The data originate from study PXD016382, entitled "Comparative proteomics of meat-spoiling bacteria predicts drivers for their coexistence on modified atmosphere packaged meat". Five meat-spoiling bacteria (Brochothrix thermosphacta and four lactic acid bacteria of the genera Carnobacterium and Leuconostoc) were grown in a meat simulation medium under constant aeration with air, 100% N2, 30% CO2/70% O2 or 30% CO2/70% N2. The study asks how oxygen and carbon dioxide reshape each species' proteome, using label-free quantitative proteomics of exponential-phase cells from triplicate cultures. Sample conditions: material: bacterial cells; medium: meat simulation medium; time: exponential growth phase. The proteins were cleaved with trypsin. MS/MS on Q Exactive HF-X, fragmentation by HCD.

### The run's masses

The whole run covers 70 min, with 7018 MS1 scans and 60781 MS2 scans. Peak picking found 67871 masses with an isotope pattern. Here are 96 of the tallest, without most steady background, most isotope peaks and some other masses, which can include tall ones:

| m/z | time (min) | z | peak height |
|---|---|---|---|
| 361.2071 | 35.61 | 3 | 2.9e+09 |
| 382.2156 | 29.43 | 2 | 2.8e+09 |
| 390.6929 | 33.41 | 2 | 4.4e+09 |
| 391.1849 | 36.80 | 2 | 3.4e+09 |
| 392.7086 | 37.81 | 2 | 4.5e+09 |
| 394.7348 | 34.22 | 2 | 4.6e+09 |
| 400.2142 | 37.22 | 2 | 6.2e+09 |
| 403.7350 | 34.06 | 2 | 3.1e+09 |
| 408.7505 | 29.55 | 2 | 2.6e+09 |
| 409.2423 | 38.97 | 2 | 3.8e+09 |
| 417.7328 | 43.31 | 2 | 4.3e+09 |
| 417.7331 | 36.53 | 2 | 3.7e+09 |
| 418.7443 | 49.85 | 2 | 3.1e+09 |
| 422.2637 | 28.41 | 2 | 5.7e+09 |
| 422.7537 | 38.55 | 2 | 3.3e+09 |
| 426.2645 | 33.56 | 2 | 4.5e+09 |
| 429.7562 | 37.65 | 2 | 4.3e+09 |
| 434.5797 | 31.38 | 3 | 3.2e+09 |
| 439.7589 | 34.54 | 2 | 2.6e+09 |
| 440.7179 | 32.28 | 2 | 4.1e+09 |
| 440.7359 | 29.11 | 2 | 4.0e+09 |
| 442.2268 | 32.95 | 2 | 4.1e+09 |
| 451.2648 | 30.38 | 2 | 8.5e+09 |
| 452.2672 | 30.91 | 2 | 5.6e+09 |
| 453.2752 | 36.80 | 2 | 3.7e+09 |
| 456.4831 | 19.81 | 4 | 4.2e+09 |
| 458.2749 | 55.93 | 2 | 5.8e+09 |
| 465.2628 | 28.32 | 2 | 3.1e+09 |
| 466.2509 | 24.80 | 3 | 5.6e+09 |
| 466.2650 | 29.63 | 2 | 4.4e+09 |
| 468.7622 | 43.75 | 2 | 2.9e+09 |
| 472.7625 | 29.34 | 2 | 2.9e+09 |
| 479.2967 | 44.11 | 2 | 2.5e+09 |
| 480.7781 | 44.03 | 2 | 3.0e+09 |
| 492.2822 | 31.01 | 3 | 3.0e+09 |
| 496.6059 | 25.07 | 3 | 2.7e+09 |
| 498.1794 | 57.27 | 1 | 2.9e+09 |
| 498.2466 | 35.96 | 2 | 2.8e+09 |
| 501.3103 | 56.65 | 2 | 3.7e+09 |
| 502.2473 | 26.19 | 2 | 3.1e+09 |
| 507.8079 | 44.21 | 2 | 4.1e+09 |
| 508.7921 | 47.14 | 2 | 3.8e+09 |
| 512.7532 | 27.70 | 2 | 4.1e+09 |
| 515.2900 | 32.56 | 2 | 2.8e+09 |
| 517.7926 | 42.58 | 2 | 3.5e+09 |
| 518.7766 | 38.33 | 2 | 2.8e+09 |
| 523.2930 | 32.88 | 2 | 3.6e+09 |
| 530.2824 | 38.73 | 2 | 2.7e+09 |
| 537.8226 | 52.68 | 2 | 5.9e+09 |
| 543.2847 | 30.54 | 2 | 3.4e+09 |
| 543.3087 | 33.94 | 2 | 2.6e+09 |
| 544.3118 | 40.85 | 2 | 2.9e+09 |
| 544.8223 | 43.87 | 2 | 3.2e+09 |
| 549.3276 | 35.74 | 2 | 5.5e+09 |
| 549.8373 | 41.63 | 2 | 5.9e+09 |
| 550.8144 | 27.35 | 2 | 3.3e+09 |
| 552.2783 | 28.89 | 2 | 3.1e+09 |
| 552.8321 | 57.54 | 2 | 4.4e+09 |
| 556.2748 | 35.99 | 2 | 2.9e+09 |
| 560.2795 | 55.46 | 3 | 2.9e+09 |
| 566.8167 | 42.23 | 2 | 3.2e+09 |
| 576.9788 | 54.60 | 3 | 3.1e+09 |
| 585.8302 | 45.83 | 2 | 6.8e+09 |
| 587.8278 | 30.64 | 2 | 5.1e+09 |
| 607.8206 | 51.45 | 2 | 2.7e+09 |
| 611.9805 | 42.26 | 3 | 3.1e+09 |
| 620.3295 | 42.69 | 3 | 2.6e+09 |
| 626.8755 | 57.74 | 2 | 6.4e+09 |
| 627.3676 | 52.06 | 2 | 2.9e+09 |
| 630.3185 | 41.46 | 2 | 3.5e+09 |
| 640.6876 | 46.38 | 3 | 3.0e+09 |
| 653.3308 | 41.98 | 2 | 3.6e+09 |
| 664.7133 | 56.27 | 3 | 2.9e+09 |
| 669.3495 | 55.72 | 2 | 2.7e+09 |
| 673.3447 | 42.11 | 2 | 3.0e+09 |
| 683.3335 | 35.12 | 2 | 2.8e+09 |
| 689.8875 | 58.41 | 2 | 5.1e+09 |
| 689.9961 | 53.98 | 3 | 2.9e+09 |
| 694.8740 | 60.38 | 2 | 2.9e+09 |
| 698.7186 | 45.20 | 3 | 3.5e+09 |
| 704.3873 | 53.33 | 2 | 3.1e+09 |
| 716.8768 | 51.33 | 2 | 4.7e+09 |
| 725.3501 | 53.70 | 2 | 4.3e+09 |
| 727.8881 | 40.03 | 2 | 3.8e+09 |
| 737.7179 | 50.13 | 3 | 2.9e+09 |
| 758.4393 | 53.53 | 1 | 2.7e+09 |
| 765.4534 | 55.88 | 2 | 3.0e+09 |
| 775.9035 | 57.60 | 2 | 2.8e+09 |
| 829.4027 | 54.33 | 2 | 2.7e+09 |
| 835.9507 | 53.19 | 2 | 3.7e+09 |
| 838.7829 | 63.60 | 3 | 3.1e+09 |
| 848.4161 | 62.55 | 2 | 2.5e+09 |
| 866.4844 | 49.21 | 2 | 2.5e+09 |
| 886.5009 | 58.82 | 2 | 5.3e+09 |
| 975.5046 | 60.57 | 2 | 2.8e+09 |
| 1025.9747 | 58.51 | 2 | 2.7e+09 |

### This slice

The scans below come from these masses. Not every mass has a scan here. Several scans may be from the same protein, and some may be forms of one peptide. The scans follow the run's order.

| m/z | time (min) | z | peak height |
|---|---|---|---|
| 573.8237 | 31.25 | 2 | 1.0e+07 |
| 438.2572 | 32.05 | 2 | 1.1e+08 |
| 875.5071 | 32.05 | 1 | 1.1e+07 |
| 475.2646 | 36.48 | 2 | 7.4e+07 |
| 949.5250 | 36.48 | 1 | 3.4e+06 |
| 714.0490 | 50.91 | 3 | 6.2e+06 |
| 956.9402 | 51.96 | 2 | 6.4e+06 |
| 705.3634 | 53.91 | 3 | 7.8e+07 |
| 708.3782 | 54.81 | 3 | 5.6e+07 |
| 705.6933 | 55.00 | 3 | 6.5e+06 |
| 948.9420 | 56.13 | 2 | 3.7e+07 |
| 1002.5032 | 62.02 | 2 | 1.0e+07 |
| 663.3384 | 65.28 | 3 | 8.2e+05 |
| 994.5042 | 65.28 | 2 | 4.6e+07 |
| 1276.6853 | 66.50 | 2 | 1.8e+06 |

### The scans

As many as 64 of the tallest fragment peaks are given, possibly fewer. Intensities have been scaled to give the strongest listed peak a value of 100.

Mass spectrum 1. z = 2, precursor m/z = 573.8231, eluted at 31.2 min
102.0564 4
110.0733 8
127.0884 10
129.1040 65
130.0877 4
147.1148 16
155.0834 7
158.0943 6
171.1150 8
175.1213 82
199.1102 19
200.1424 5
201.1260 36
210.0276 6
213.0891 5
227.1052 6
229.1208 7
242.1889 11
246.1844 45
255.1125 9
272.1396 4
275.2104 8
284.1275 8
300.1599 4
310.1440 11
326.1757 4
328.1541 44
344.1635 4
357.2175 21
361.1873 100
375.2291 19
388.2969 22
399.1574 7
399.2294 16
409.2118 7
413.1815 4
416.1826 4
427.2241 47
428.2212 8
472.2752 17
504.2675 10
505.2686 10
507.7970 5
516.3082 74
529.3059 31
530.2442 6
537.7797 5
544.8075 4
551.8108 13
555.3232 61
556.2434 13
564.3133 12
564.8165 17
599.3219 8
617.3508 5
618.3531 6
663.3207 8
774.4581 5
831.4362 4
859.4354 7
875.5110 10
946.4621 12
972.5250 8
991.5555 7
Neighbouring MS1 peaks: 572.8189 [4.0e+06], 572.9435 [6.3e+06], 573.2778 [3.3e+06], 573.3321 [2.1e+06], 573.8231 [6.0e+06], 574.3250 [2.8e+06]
Peptide call: DRTTVTNALR (98%)
Source protein: ParB/RepB/Spo0J family partition protein (KII88_02680, A0AB35FYL5)
Identified fragments:
158.0943 y1-NH3
175.1213 y1
255.1125 b2-NH3
272.1396 b2
507.7970 y9-NH3(2+)
516.3082 y9(2+)
564.8165 prec-H2O(2+)
774.4581 y7
859.4354 b8
875.5110 y8
972.5250 b9

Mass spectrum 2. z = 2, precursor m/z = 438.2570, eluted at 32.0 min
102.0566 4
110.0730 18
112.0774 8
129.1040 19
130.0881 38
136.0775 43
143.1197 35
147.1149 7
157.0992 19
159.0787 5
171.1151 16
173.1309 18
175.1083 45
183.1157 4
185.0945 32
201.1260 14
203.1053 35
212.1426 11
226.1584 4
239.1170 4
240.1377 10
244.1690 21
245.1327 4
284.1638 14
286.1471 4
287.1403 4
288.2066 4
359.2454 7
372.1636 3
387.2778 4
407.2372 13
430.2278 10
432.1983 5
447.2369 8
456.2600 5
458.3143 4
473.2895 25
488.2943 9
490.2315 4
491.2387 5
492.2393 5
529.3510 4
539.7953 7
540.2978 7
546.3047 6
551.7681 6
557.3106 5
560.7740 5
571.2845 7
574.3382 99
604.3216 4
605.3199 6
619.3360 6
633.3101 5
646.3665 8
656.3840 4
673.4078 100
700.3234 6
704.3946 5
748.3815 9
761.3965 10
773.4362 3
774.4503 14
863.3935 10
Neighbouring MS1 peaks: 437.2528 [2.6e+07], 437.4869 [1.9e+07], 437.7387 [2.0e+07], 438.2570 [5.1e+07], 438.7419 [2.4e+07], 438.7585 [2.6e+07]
Peptide call: TTVTNALR (99%)
Source protein: ParB/RepB/Spo0J family partition protein (KII88_02680, A0AB35FYL5)
Identified fragments:
173.1309 TV-CO internal
175.1083 a2
183.1157 TV-H2O internal
185.0945 b2-H2O
201.1260 TV internal
203.1053 b2
284.1638 b3-H2O
287.1403 TNA internal
288.2066 y2
359.2454 y3
456.2600 y4-NH3
473.2895 y4
557.3106 y5-NH3
571.2845 b6-NH3
574.3382 y5
656.3840 y6-NH3
673.4078 y6
774.4503 y7

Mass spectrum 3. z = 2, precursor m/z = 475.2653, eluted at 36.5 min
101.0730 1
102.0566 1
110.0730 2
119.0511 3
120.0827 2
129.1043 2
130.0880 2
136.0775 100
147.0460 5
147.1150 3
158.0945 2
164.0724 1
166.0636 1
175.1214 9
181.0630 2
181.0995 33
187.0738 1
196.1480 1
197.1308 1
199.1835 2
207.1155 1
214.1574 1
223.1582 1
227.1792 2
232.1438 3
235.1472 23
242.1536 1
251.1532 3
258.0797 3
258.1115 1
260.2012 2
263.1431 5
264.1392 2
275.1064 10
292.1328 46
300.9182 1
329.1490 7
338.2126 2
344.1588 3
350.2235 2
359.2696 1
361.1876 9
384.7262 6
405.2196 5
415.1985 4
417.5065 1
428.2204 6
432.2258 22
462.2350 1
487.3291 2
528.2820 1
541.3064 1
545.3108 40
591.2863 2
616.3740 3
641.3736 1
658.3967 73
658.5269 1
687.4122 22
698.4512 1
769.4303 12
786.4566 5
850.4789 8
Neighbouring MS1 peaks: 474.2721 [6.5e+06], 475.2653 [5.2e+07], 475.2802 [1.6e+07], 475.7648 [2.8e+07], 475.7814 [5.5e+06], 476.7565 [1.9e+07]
Peptide call: YQIIAGER (99%)
Source protein: ParB/RepB/Spo0J family partition protein (KII88_02680, A0AB35FYL5)
Identified fragments:
101.0730 immonium Q
102.0566 immonium E
136.0775 immonium Y
158.0945 y1-NH3
175.1214 y1
187.0738 GE internal
199.1835 II-CO internal
214.1574 QI-CO internal
227.1792 II internal
242.1536 QI internal
258.1115 AGE internal
264.1392 a2
275.1064 b2-NH3
292.1328 b2
344.1588 y3-NH3
361.1876 y3
384.7262 y7-H2O(2+)
405.2196 b3
415.1985 y4-NH3
432.2258 y4
528.2820 y5-NH3
545.3108 y5
641.3736 y6-NH3
658.3967 y6
769.4303 y7-NH3
786.4566 y7
Probably mixed in: VYAEQVIK/2 at m/z 475.28, with y1 147.1150, y2 260.2012, b2 263.1431, y3 359.2696, y4 487.3291, b5 591.2863, y5 616.3740, y6 687.4122, y7 850.4789

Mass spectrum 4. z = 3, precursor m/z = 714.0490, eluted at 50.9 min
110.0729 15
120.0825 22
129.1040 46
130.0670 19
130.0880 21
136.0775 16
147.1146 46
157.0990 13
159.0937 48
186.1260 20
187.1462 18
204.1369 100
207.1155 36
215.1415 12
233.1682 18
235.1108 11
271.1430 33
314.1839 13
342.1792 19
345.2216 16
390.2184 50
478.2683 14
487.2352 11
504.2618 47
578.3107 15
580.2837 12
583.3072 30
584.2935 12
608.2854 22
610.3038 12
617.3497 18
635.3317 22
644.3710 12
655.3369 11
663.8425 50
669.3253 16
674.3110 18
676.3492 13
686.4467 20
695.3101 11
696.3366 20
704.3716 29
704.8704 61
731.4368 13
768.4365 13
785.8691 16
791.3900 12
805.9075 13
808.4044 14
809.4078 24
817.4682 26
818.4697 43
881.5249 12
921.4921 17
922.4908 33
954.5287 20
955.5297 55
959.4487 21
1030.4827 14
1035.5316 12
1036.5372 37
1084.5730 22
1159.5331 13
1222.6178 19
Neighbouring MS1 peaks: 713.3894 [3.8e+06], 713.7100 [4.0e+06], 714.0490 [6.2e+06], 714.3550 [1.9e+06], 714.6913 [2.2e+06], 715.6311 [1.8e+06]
Peptide call: LPQTVQTLVEAGDLSM[Oxidation]GHAR picked at isotope +1 (75%) or something unlisted (25%)
Source protein: ParB/RepB/Spo0J family partition protein (KII88_02680, A0AB35FYL5), if the peptide is right
Identified fragments:
110.0729 immonium H
674.3110 y6
768.4365 b7
881.5249 b8
959.4487 y9
1030.4827 y10
1159.5331 y11

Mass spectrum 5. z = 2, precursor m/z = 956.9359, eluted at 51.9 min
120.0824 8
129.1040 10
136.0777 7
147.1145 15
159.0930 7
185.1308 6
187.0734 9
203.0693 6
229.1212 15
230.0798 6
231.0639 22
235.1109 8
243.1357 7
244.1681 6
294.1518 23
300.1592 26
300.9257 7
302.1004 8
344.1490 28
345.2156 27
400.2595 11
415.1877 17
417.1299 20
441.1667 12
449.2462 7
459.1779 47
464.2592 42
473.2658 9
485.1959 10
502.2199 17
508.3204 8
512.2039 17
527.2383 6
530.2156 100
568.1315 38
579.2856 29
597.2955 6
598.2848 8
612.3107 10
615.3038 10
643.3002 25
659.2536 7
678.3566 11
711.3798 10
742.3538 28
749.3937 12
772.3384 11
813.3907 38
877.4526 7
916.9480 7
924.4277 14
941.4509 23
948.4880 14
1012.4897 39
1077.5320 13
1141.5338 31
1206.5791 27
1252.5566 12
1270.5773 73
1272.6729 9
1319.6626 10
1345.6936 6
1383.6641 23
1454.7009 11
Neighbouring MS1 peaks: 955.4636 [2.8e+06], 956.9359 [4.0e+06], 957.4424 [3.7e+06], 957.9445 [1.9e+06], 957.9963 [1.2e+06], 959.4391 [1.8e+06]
Peptide call: DDLDAIEEAQAYDGLM[Oxidation]K (99%)
Source protein: ParB/RepB/Spo0J family partition protein (KII88_02680, A0AB35FYL5)
Identified fragments:
129.1040 y1-H2O
136.0777 immonium Y
147.1145 y1
185.1308 AI internal
187.0734 DA internal
203.0693 a2
229.1212 DL internal
231.0639 b2
235.1109 AY internal
243.1357 IE internal
294.1518 y2
300.1592 LDA internal
344.1490 b3
400.2595 y4-CH4SO
415.1877 DLDA internal
441.1667 b4-H2O
459.1779 b4
464.2592 y4
502.2199 a5
512.2039 b5-H2O
530.2156 b5
579.2856 y5
615.3038 a6
643.3002 b6
678.3566 y6-CH4SO
742.3538 y6
749.3937 y7-CH4SO
772.3384 b7
813.3907 y7
877.4526 y8-CH4SO
924.4277 y8-NH3
941.4509 y8
948.4880 y9-CH4SO
1012.4897 y9
1077.5320 y10-CH4SO
1141.5338 y10
1206.5791 y11-CH4SO
1252.5566 y11-H2O
1270.5773 y11
1319.6626 y12-CH4SO
1383.6641 y12
1454.7009 y13

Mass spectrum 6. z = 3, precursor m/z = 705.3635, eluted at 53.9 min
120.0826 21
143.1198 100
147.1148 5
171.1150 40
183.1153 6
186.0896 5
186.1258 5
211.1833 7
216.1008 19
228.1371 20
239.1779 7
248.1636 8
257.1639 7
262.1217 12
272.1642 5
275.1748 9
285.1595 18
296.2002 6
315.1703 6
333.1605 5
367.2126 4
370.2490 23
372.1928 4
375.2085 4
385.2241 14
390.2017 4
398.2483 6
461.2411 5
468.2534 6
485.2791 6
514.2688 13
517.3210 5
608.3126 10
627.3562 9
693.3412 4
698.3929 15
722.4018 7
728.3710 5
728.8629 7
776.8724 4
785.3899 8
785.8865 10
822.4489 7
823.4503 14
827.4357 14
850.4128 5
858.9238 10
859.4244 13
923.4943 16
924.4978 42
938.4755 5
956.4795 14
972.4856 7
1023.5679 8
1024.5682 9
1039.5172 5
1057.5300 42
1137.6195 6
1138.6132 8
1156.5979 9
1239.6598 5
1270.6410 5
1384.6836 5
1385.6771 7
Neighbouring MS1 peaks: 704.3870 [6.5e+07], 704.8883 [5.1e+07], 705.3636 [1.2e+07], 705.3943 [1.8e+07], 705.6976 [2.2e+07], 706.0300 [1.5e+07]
Peptide call: GLGGLFNANNVTEEALEHTK (99%)
Source protein: ParB/RepB/Spo0J family partition protein (KII88_02680, A0AB35FYL5)
Identified fragments:
120.0826 immonium F
143.1198 a2
147.1148 y1
171.1150 b2
186.0896 NA internal
228.1371 b3
248.1636 y2
257.1639 a4
262.1217 FN internal
285.1595 b4
315.1703 NVT internal
333.1605 FNA internal
367.2126 y3-H2O
370.2490 a5
375.2085 LFN internal
385.2241 y3
398.2483 b5
514.2688 y4
627.3562 y5
698.3929 y6
728.3710 y13(2+)
776.8724 y14-NH3(2+)
785.3899 y14(2+)
785.8865 y14(2+) iso1
827.4357 y7
850.4128 y15-NH3(2+)
858.9238 y15(2+)
859.4244 y15(2+) iso1
938.4755 y8-H2O
956.4795 y8
972.4856 y18(2+)
1039.5172 y9-H2O
1057.5300 y9
1156.5979 y10
1270.6410 y11
1384.6836 y12
1385.6771 y12 iso1
Probably mixed in: GITNVTTIFADGAK/2 at m/z 704.39, with b3 272.1642, y3 275.1748, y4 390.2017, y5 461.2411, b5 485.2791, y6 608.3126, y8 822.4489, y9 923.4943

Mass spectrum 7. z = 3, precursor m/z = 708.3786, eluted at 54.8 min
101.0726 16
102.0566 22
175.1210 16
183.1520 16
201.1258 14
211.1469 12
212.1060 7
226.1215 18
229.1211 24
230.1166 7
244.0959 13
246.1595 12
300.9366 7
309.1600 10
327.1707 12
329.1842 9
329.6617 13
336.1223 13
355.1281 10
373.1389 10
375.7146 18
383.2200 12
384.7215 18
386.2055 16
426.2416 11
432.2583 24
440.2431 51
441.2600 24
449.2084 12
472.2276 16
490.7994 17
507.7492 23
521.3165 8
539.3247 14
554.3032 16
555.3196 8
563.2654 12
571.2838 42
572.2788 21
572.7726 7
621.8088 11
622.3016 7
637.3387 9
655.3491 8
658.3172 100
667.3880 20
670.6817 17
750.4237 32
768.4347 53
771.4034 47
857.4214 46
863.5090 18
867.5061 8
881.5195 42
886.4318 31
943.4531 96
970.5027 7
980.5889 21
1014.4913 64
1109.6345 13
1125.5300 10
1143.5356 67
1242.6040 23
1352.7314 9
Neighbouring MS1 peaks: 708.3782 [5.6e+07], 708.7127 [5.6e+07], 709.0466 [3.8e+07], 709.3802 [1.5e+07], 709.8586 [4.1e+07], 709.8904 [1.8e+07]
Peptide call: PLQTVQTLVEAGDLSMGHAR (40%) or LPQTVQTLVEAGDLSMGHAR (35%) or something unlisted (25%)
Identified fragments under the best match:
101.0726 immonium Q
102.0566 immonium E
175.1210 y1
183.1520 a2
201.1258 TV internal
211.1469 b2
212.1060 QT-H2O internal
229.1211 VE internal
230.1166 QT internal
244.0959 AGD internal
246.1595 y2
329.1842 QTV internal
329.6617 y6(2+)
373.1389 EAGD internal
383.2200 y3
386.2055 y7(2+)
440.2431 y4
472.2276 y9(2+)
507.7492 y10(2+)
521.3165 b5-H2O
539.3247 b5
563.2654 y11-H2O(2+)
571.2838 y5
621.8088 y12(2+)
658.3172 y6
667.3880 b6
750.4237 b7-H2O
768.4347 b7
771.4034 y7
863.5090 b8-H2O
881.5195 b8
886.4318 y8
943.4531 y9
980.5889 b9
1014.4913 y10
1109.6345 b10
1125.5300 y11-H2O
1143.5356 y11
1242.6040 y12
1352.7314 b13

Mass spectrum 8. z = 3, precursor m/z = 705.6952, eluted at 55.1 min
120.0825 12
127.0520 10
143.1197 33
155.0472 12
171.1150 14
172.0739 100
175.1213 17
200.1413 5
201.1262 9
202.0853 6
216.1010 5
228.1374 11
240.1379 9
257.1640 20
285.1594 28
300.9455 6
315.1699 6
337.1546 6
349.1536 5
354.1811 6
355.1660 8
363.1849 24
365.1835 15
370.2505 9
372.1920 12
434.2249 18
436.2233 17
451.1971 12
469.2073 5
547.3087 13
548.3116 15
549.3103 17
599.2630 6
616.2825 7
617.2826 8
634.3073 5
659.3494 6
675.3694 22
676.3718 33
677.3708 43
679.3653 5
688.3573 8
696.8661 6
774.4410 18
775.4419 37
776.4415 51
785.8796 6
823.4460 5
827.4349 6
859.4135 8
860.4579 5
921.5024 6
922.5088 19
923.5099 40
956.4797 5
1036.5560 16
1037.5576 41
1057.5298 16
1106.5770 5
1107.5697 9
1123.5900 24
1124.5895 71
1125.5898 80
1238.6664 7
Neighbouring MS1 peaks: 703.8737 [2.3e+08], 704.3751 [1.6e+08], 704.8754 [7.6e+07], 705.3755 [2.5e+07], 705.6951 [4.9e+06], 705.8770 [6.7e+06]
Peptide call: GLGGLFNAN[Deamidated]NVTEEALEHTK (35%) or GLGGLFNANN[Deamidated]VTEEALEHTK (30%) or GLGGLFN[Deamidated]ANNVTEEALEHTK (25%)
Source protein: ParB/RepB/Spo0J family partition protein (KII88_02680, A0AB35FYL5)
Identified fragments under the best match:
120.0825 immonium F
143.1197 a2
171.1150 b2
200.1413 a3
228.1374 b3
257.1640 a4
285.1594 b4
785.8796 y14(2+)
827.4349 y7
859.4135 y15(2+)
956.4797 y8
1057.5298 y9

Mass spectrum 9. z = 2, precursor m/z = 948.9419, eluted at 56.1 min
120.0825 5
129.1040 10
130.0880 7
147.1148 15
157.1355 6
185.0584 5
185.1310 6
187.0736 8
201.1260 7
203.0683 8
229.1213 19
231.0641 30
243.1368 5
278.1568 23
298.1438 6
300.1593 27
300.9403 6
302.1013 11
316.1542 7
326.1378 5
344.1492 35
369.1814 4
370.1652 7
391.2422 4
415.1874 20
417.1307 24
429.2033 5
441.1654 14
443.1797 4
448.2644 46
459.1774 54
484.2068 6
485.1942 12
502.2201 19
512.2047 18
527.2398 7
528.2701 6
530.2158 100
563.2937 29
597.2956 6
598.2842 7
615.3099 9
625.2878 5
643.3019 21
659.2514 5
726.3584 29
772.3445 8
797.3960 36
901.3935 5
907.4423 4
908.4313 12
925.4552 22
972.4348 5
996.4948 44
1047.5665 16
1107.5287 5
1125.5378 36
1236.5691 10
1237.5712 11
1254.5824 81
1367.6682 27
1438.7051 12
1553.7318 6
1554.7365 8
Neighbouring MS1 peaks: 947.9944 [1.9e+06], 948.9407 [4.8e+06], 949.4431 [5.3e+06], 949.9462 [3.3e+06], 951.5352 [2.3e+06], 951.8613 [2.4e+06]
Compared with scan 5, this peptide measures about 15.99 Da lighter. The peaks in common include that scan's b2, b3, b4, b5, b6, b7 and y1. Moved by the same mass: scan 5's y2 to 278.1568, y4 to 448.2644, y5 to 563.2937, y6 to 726.3584, y7 to 797.3960.
Peptide call: DDLDAIEEAQAYDGLMK (99%)
Source protein: ParB/RepB/Spo0J family partition protein (KII88_02680, A0AB35FYL5)
Identified fragments:
129.1040 y1-H2O
130.0880 y1-NH3
147.1148 y1
157.1355 AI-CO internal
185.1310 AI internal
187.0736 DA internal
201.1260 DL-CO internal
203.0683 a2
229.1213 DL internal
231.0641 b2
243.1368 IE internal
278.1568 y2
300.1593 LDA internal
316.1542 a3
326.1378 b3-H2O
344.1492 b3
391.2422 y3
415.1874 DLDA internal
429.2033 DAIE internal
441.1654 b4-H2O
448.2644 y4
459.1774 b4
502.2201 a5
512.2047 b5-H2O
530.2158 b5
563.2937 y5
615.3099 a6
625.2878 b6-H2O
643.3019 b6
726.3584 y6
772.3445 b7
797.3960 y7
901.3935 b8
907.4423 y8-H2O
908.4313 y8-NH3
925.4552 y8
972.4348 b9
996.4948 y9
1107.5287 y10-H2O
1125.5378 y10
1236.5691 y11-H2O
1237.5712 y11-H2O iso1
1254.5824 y11
1367.6682 y12
1438.7051 y13
1553.7318 y14
1554.7365 y14 iso1

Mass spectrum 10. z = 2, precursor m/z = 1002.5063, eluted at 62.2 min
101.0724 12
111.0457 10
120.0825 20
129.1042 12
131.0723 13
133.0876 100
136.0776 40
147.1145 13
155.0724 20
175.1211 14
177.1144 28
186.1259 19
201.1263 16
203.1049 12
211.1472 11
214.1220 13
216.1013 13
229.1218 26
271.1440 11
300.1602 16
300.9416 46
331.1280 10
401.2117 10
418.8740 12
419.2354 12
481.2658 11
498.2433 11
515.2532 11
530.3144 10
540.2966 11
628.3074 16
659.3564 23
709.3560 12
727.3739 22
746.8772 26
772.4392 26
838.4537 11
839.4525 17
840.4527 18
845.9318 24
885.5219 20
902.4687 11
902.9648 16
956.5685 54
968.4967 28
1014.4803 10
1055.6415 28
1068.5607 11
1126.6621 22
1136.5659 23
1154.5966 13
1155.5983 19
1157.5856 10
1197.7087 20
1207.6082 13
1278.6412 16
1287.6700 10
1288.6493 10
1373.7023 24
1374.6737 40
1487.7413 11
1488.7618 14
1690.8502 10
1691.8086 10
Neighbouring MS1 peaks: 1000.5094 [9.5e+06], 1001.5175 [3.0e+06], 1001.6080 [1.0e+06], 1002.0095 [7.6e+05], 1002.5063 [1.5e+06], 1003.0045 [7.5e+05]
Peptide call: NVDDDTM[Oxidation]AAVALIENLQR (99%)
Source protein: ParB/RepB/Spo0J family partition protein (KII88_02680, A0AB35FYL5)
Identified fragments:
101.0724 immonium Q
175.1211 y1
186.1259 a2
214.1220 b2
530.3144 y4
659.3564 y5
772.4392 y6
885.5219 y7
956.5685 y8
1055.6415 y9
1126.6621 y10
1197.7087 y11

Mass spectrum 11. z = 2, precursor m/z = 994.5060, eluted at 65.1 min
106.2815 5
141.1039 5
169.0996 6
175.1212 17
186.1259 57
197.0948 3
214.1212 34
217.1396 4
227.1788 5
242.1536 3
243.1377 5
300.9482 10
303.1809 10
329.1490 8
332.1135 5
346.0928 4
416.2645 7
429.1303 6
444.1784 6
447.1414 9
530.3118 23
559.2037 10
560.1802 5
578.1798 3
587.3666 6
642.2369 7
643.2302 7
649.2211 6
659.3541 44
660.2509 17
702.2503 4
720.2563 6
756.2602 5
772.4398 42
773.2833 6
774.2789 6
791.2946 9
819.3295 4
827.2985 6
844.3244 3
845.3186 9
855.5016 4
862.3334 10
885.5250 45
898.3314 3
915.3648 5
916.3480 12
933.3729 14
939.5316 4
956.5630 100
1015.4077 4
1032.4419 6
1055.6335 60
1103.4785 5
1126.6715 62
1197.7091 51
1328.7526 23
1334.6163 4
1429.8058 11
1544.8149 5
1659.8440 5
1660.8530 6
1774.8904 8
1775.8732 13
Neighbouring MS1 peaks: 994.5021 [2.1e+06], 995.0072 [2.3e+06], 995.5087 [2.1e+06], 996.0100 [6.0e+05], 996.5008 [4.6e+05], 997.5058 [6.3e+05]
Relative to scan 10, this peptide measures about 16.00 Da lighter. The peaks in common include scan 10's y4, y5, y6, y7, y8, y9, y10 and y11.
Peptide call: NVDDDTMAAVALIENLQR (99%)
Source protein: ParB/RepB/Spo0J family partition protein (KII88_02680, A0AB35FYL5)
Identified fragments:
175.1212 y1
186.1259 a2
197.0948 b2-NH3
214.1212 b2
227.1788 LI internal
242.1536 LQ internal
243.1377 IE internal
303.1809 y2
329.1490 b3
332.1135 DDT internal
346.0928 DDD internal
416.2645 y3
444.1784 b4
447.1414 DDDT internal
530.3118 y4
559.2037 b5
643.2302 b6-NH3
659.3541 y5
660.2509 b6
772.4398 y6
773.2833 b7-H2O
791.2946 b7
844.3244 b8-H2O
862.3334 b8
885.5250 y7
915.3648 b9-H2O
916.3480 b9-NH3
933.3729 b9
939.5316 y8-NH3
956.5630 y8
1015.4077 b10-NH3
1032.4419 b10
1055.6335 y9
1103.4785 b11
1126.6715 y10
1197.7091 y11
1328.7526 y12
1429.8058 y13
1544.8149 y14
1659.8440 y15
1660.8530 y15 iso1
1774.8904 y16

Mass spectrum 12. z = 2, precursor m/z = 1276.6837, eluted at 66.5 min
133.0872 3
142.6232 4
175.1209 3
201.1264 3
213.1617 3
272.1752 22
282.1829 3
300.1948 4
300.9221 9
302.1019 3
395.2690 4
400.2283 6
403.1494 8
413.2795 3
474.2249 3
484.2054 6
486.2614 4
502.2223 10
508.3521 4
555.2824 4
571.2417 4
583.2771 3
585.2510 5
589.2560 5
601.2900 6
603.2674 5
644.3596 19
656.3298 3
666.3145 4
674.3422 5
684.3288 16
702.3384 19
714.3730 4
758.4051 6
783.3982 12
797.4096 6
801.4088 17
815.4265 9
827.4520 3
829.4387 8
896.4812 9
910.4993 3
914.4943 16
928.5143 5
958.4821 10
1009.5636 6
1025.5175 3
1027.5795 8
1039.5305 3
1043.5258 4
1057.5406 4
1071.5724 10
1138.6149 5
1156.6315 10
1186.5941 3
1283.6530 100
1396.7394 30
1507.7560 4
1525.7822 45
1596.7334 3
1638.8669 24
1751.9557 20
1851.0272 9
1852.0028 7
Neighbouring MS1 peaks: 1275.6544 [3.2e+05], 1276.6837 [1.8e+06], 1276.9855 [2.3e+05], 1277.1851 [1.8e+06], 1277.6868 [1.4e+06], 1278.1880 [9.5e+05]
Peptide call: VTDGESIVLIELPDIEANPFQPR (99%)
Source protein: ParB/RepB/Spo0J family partition protein (KII88_02680, A0AB35FYL5)
Identified fragments:
175.1209 y1
201.1264 b2
213.1617 IV internal
272.1752 y2
282.1829 SIV-H2O internal
300.1948 SIV internal
302.1019 DGE internal
403.1494 TDGE internal
413.2795 SIVL internal
474.2249 a5
484.2054 b5-H2O
502.2223 b5
571.2417 b6-H2O
589.2560 b6
644.3596 y5
674.3422 a7
684.3288 b7-H2O
702.3384 b7
758.4051 y6
783.3982 b8-H2O
801.4088 b8
829.4387 y7
896.4812 b9-H2O
914.4943 b9
958.4821 y8
1009.5636 b10-H2O
1027.5795 b10
1071.5724 y9
1138.6149 b11-H2O
1156.6315 b11
1186.5941 y10
1283.6530 y11
1396.7394 y12
1525.7822 y13
1638.8669 y14
1751.9557 y15
1851.0272 y16

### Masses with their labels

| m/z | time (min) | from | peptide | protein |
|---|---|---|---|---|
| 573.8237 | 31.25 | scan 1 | DRTTVTNALR | ParB/RepB/Spo0J family partition protein (A0AB35FYL5) |
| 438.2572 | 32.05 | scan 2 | TTVTNALR | ParB/RepB/Spo0J family partition protein (A0AB35FYL5) |
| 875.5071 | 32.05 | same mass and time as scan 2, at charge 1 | TTVTNALR | ParB/RepB/Spo0J family partition protein (A0AB35FYL5) |
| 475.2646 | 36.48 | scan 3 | YQIIAGER | ParB/RepB/Spo0J family partition protein (A0AB35FYL5) |
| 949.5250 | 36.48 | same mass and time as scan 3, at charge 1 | YQIIAGER | ParB/RepB/Spo0J family partition protein (A0AB35FYL5) |
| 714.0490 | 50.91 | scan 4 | LPQTVQTLVEAGDLSM[Oxidation]GHAR picked at isotope +1 (uncertain) | ParB/RepB/Spo0J family partition protein (A0AB35FYL5), if the peptide is right |
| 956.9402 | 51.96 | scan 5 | DDLDAIEEAQAYDGLM[Oxidation]K | ParB/RepB/Spo0J family partition protein (A0AB35FYL5) |
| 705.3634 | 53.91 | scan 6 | GLGGLFNANNVTEEALEHTK | ParB/RepB/Spo0J family partition protein (A0AB35FYL5) |
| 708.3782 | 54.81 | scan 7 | PLQTVQTLVEAGDLSMGHAR (only a guess) | - |
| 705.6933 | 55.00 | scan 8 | GLGGLFNAN[Deamidated]NVTEEALEHTK (site uncertain) | ParB/RepB/Spo0J family partition protein (A0AB35FYL5) |
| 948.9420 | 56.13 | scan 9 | DDLDAIEEAQAYDGLMK | ParB/RepB/Spo0J family partition protein (A0AB35FYL5) |
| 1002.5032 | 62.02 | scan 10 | NVDDDTM[Oxidation]AAVALIENLQR | ParB/RepB/Spo0J family partition protein (A0AB35FYL5) |
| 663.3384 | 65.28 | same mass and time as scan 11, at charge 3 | NVDDDTMAAVALIENLQR | ParB/RepB/Spo0J family partition protein (A0AB35FYL5) |
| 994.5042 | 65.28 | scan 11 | NVDDDTMAAVALIENLQR | ParB/RepB/Spo0J family partition protein (A0AB35FYL5) |
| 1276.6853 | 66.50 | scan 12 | VTDGESIVLIELPDIEANPFQPR | ParB/RepB/Spo0J family partition protein (A0AB35FYL5) |

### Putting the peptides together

- Scans 1, 2, 3, 5, 6, 8, 9, 10, 11 and 12: 7 peptides of ParB/RepB/Spo0J family partition protein (KII88_02680, A0AB35FYL5). These scans cover residues 11-30, 36-58, 91-98, 117-151 and 167-176 of its 299 residues. Scan 4 may belong here too.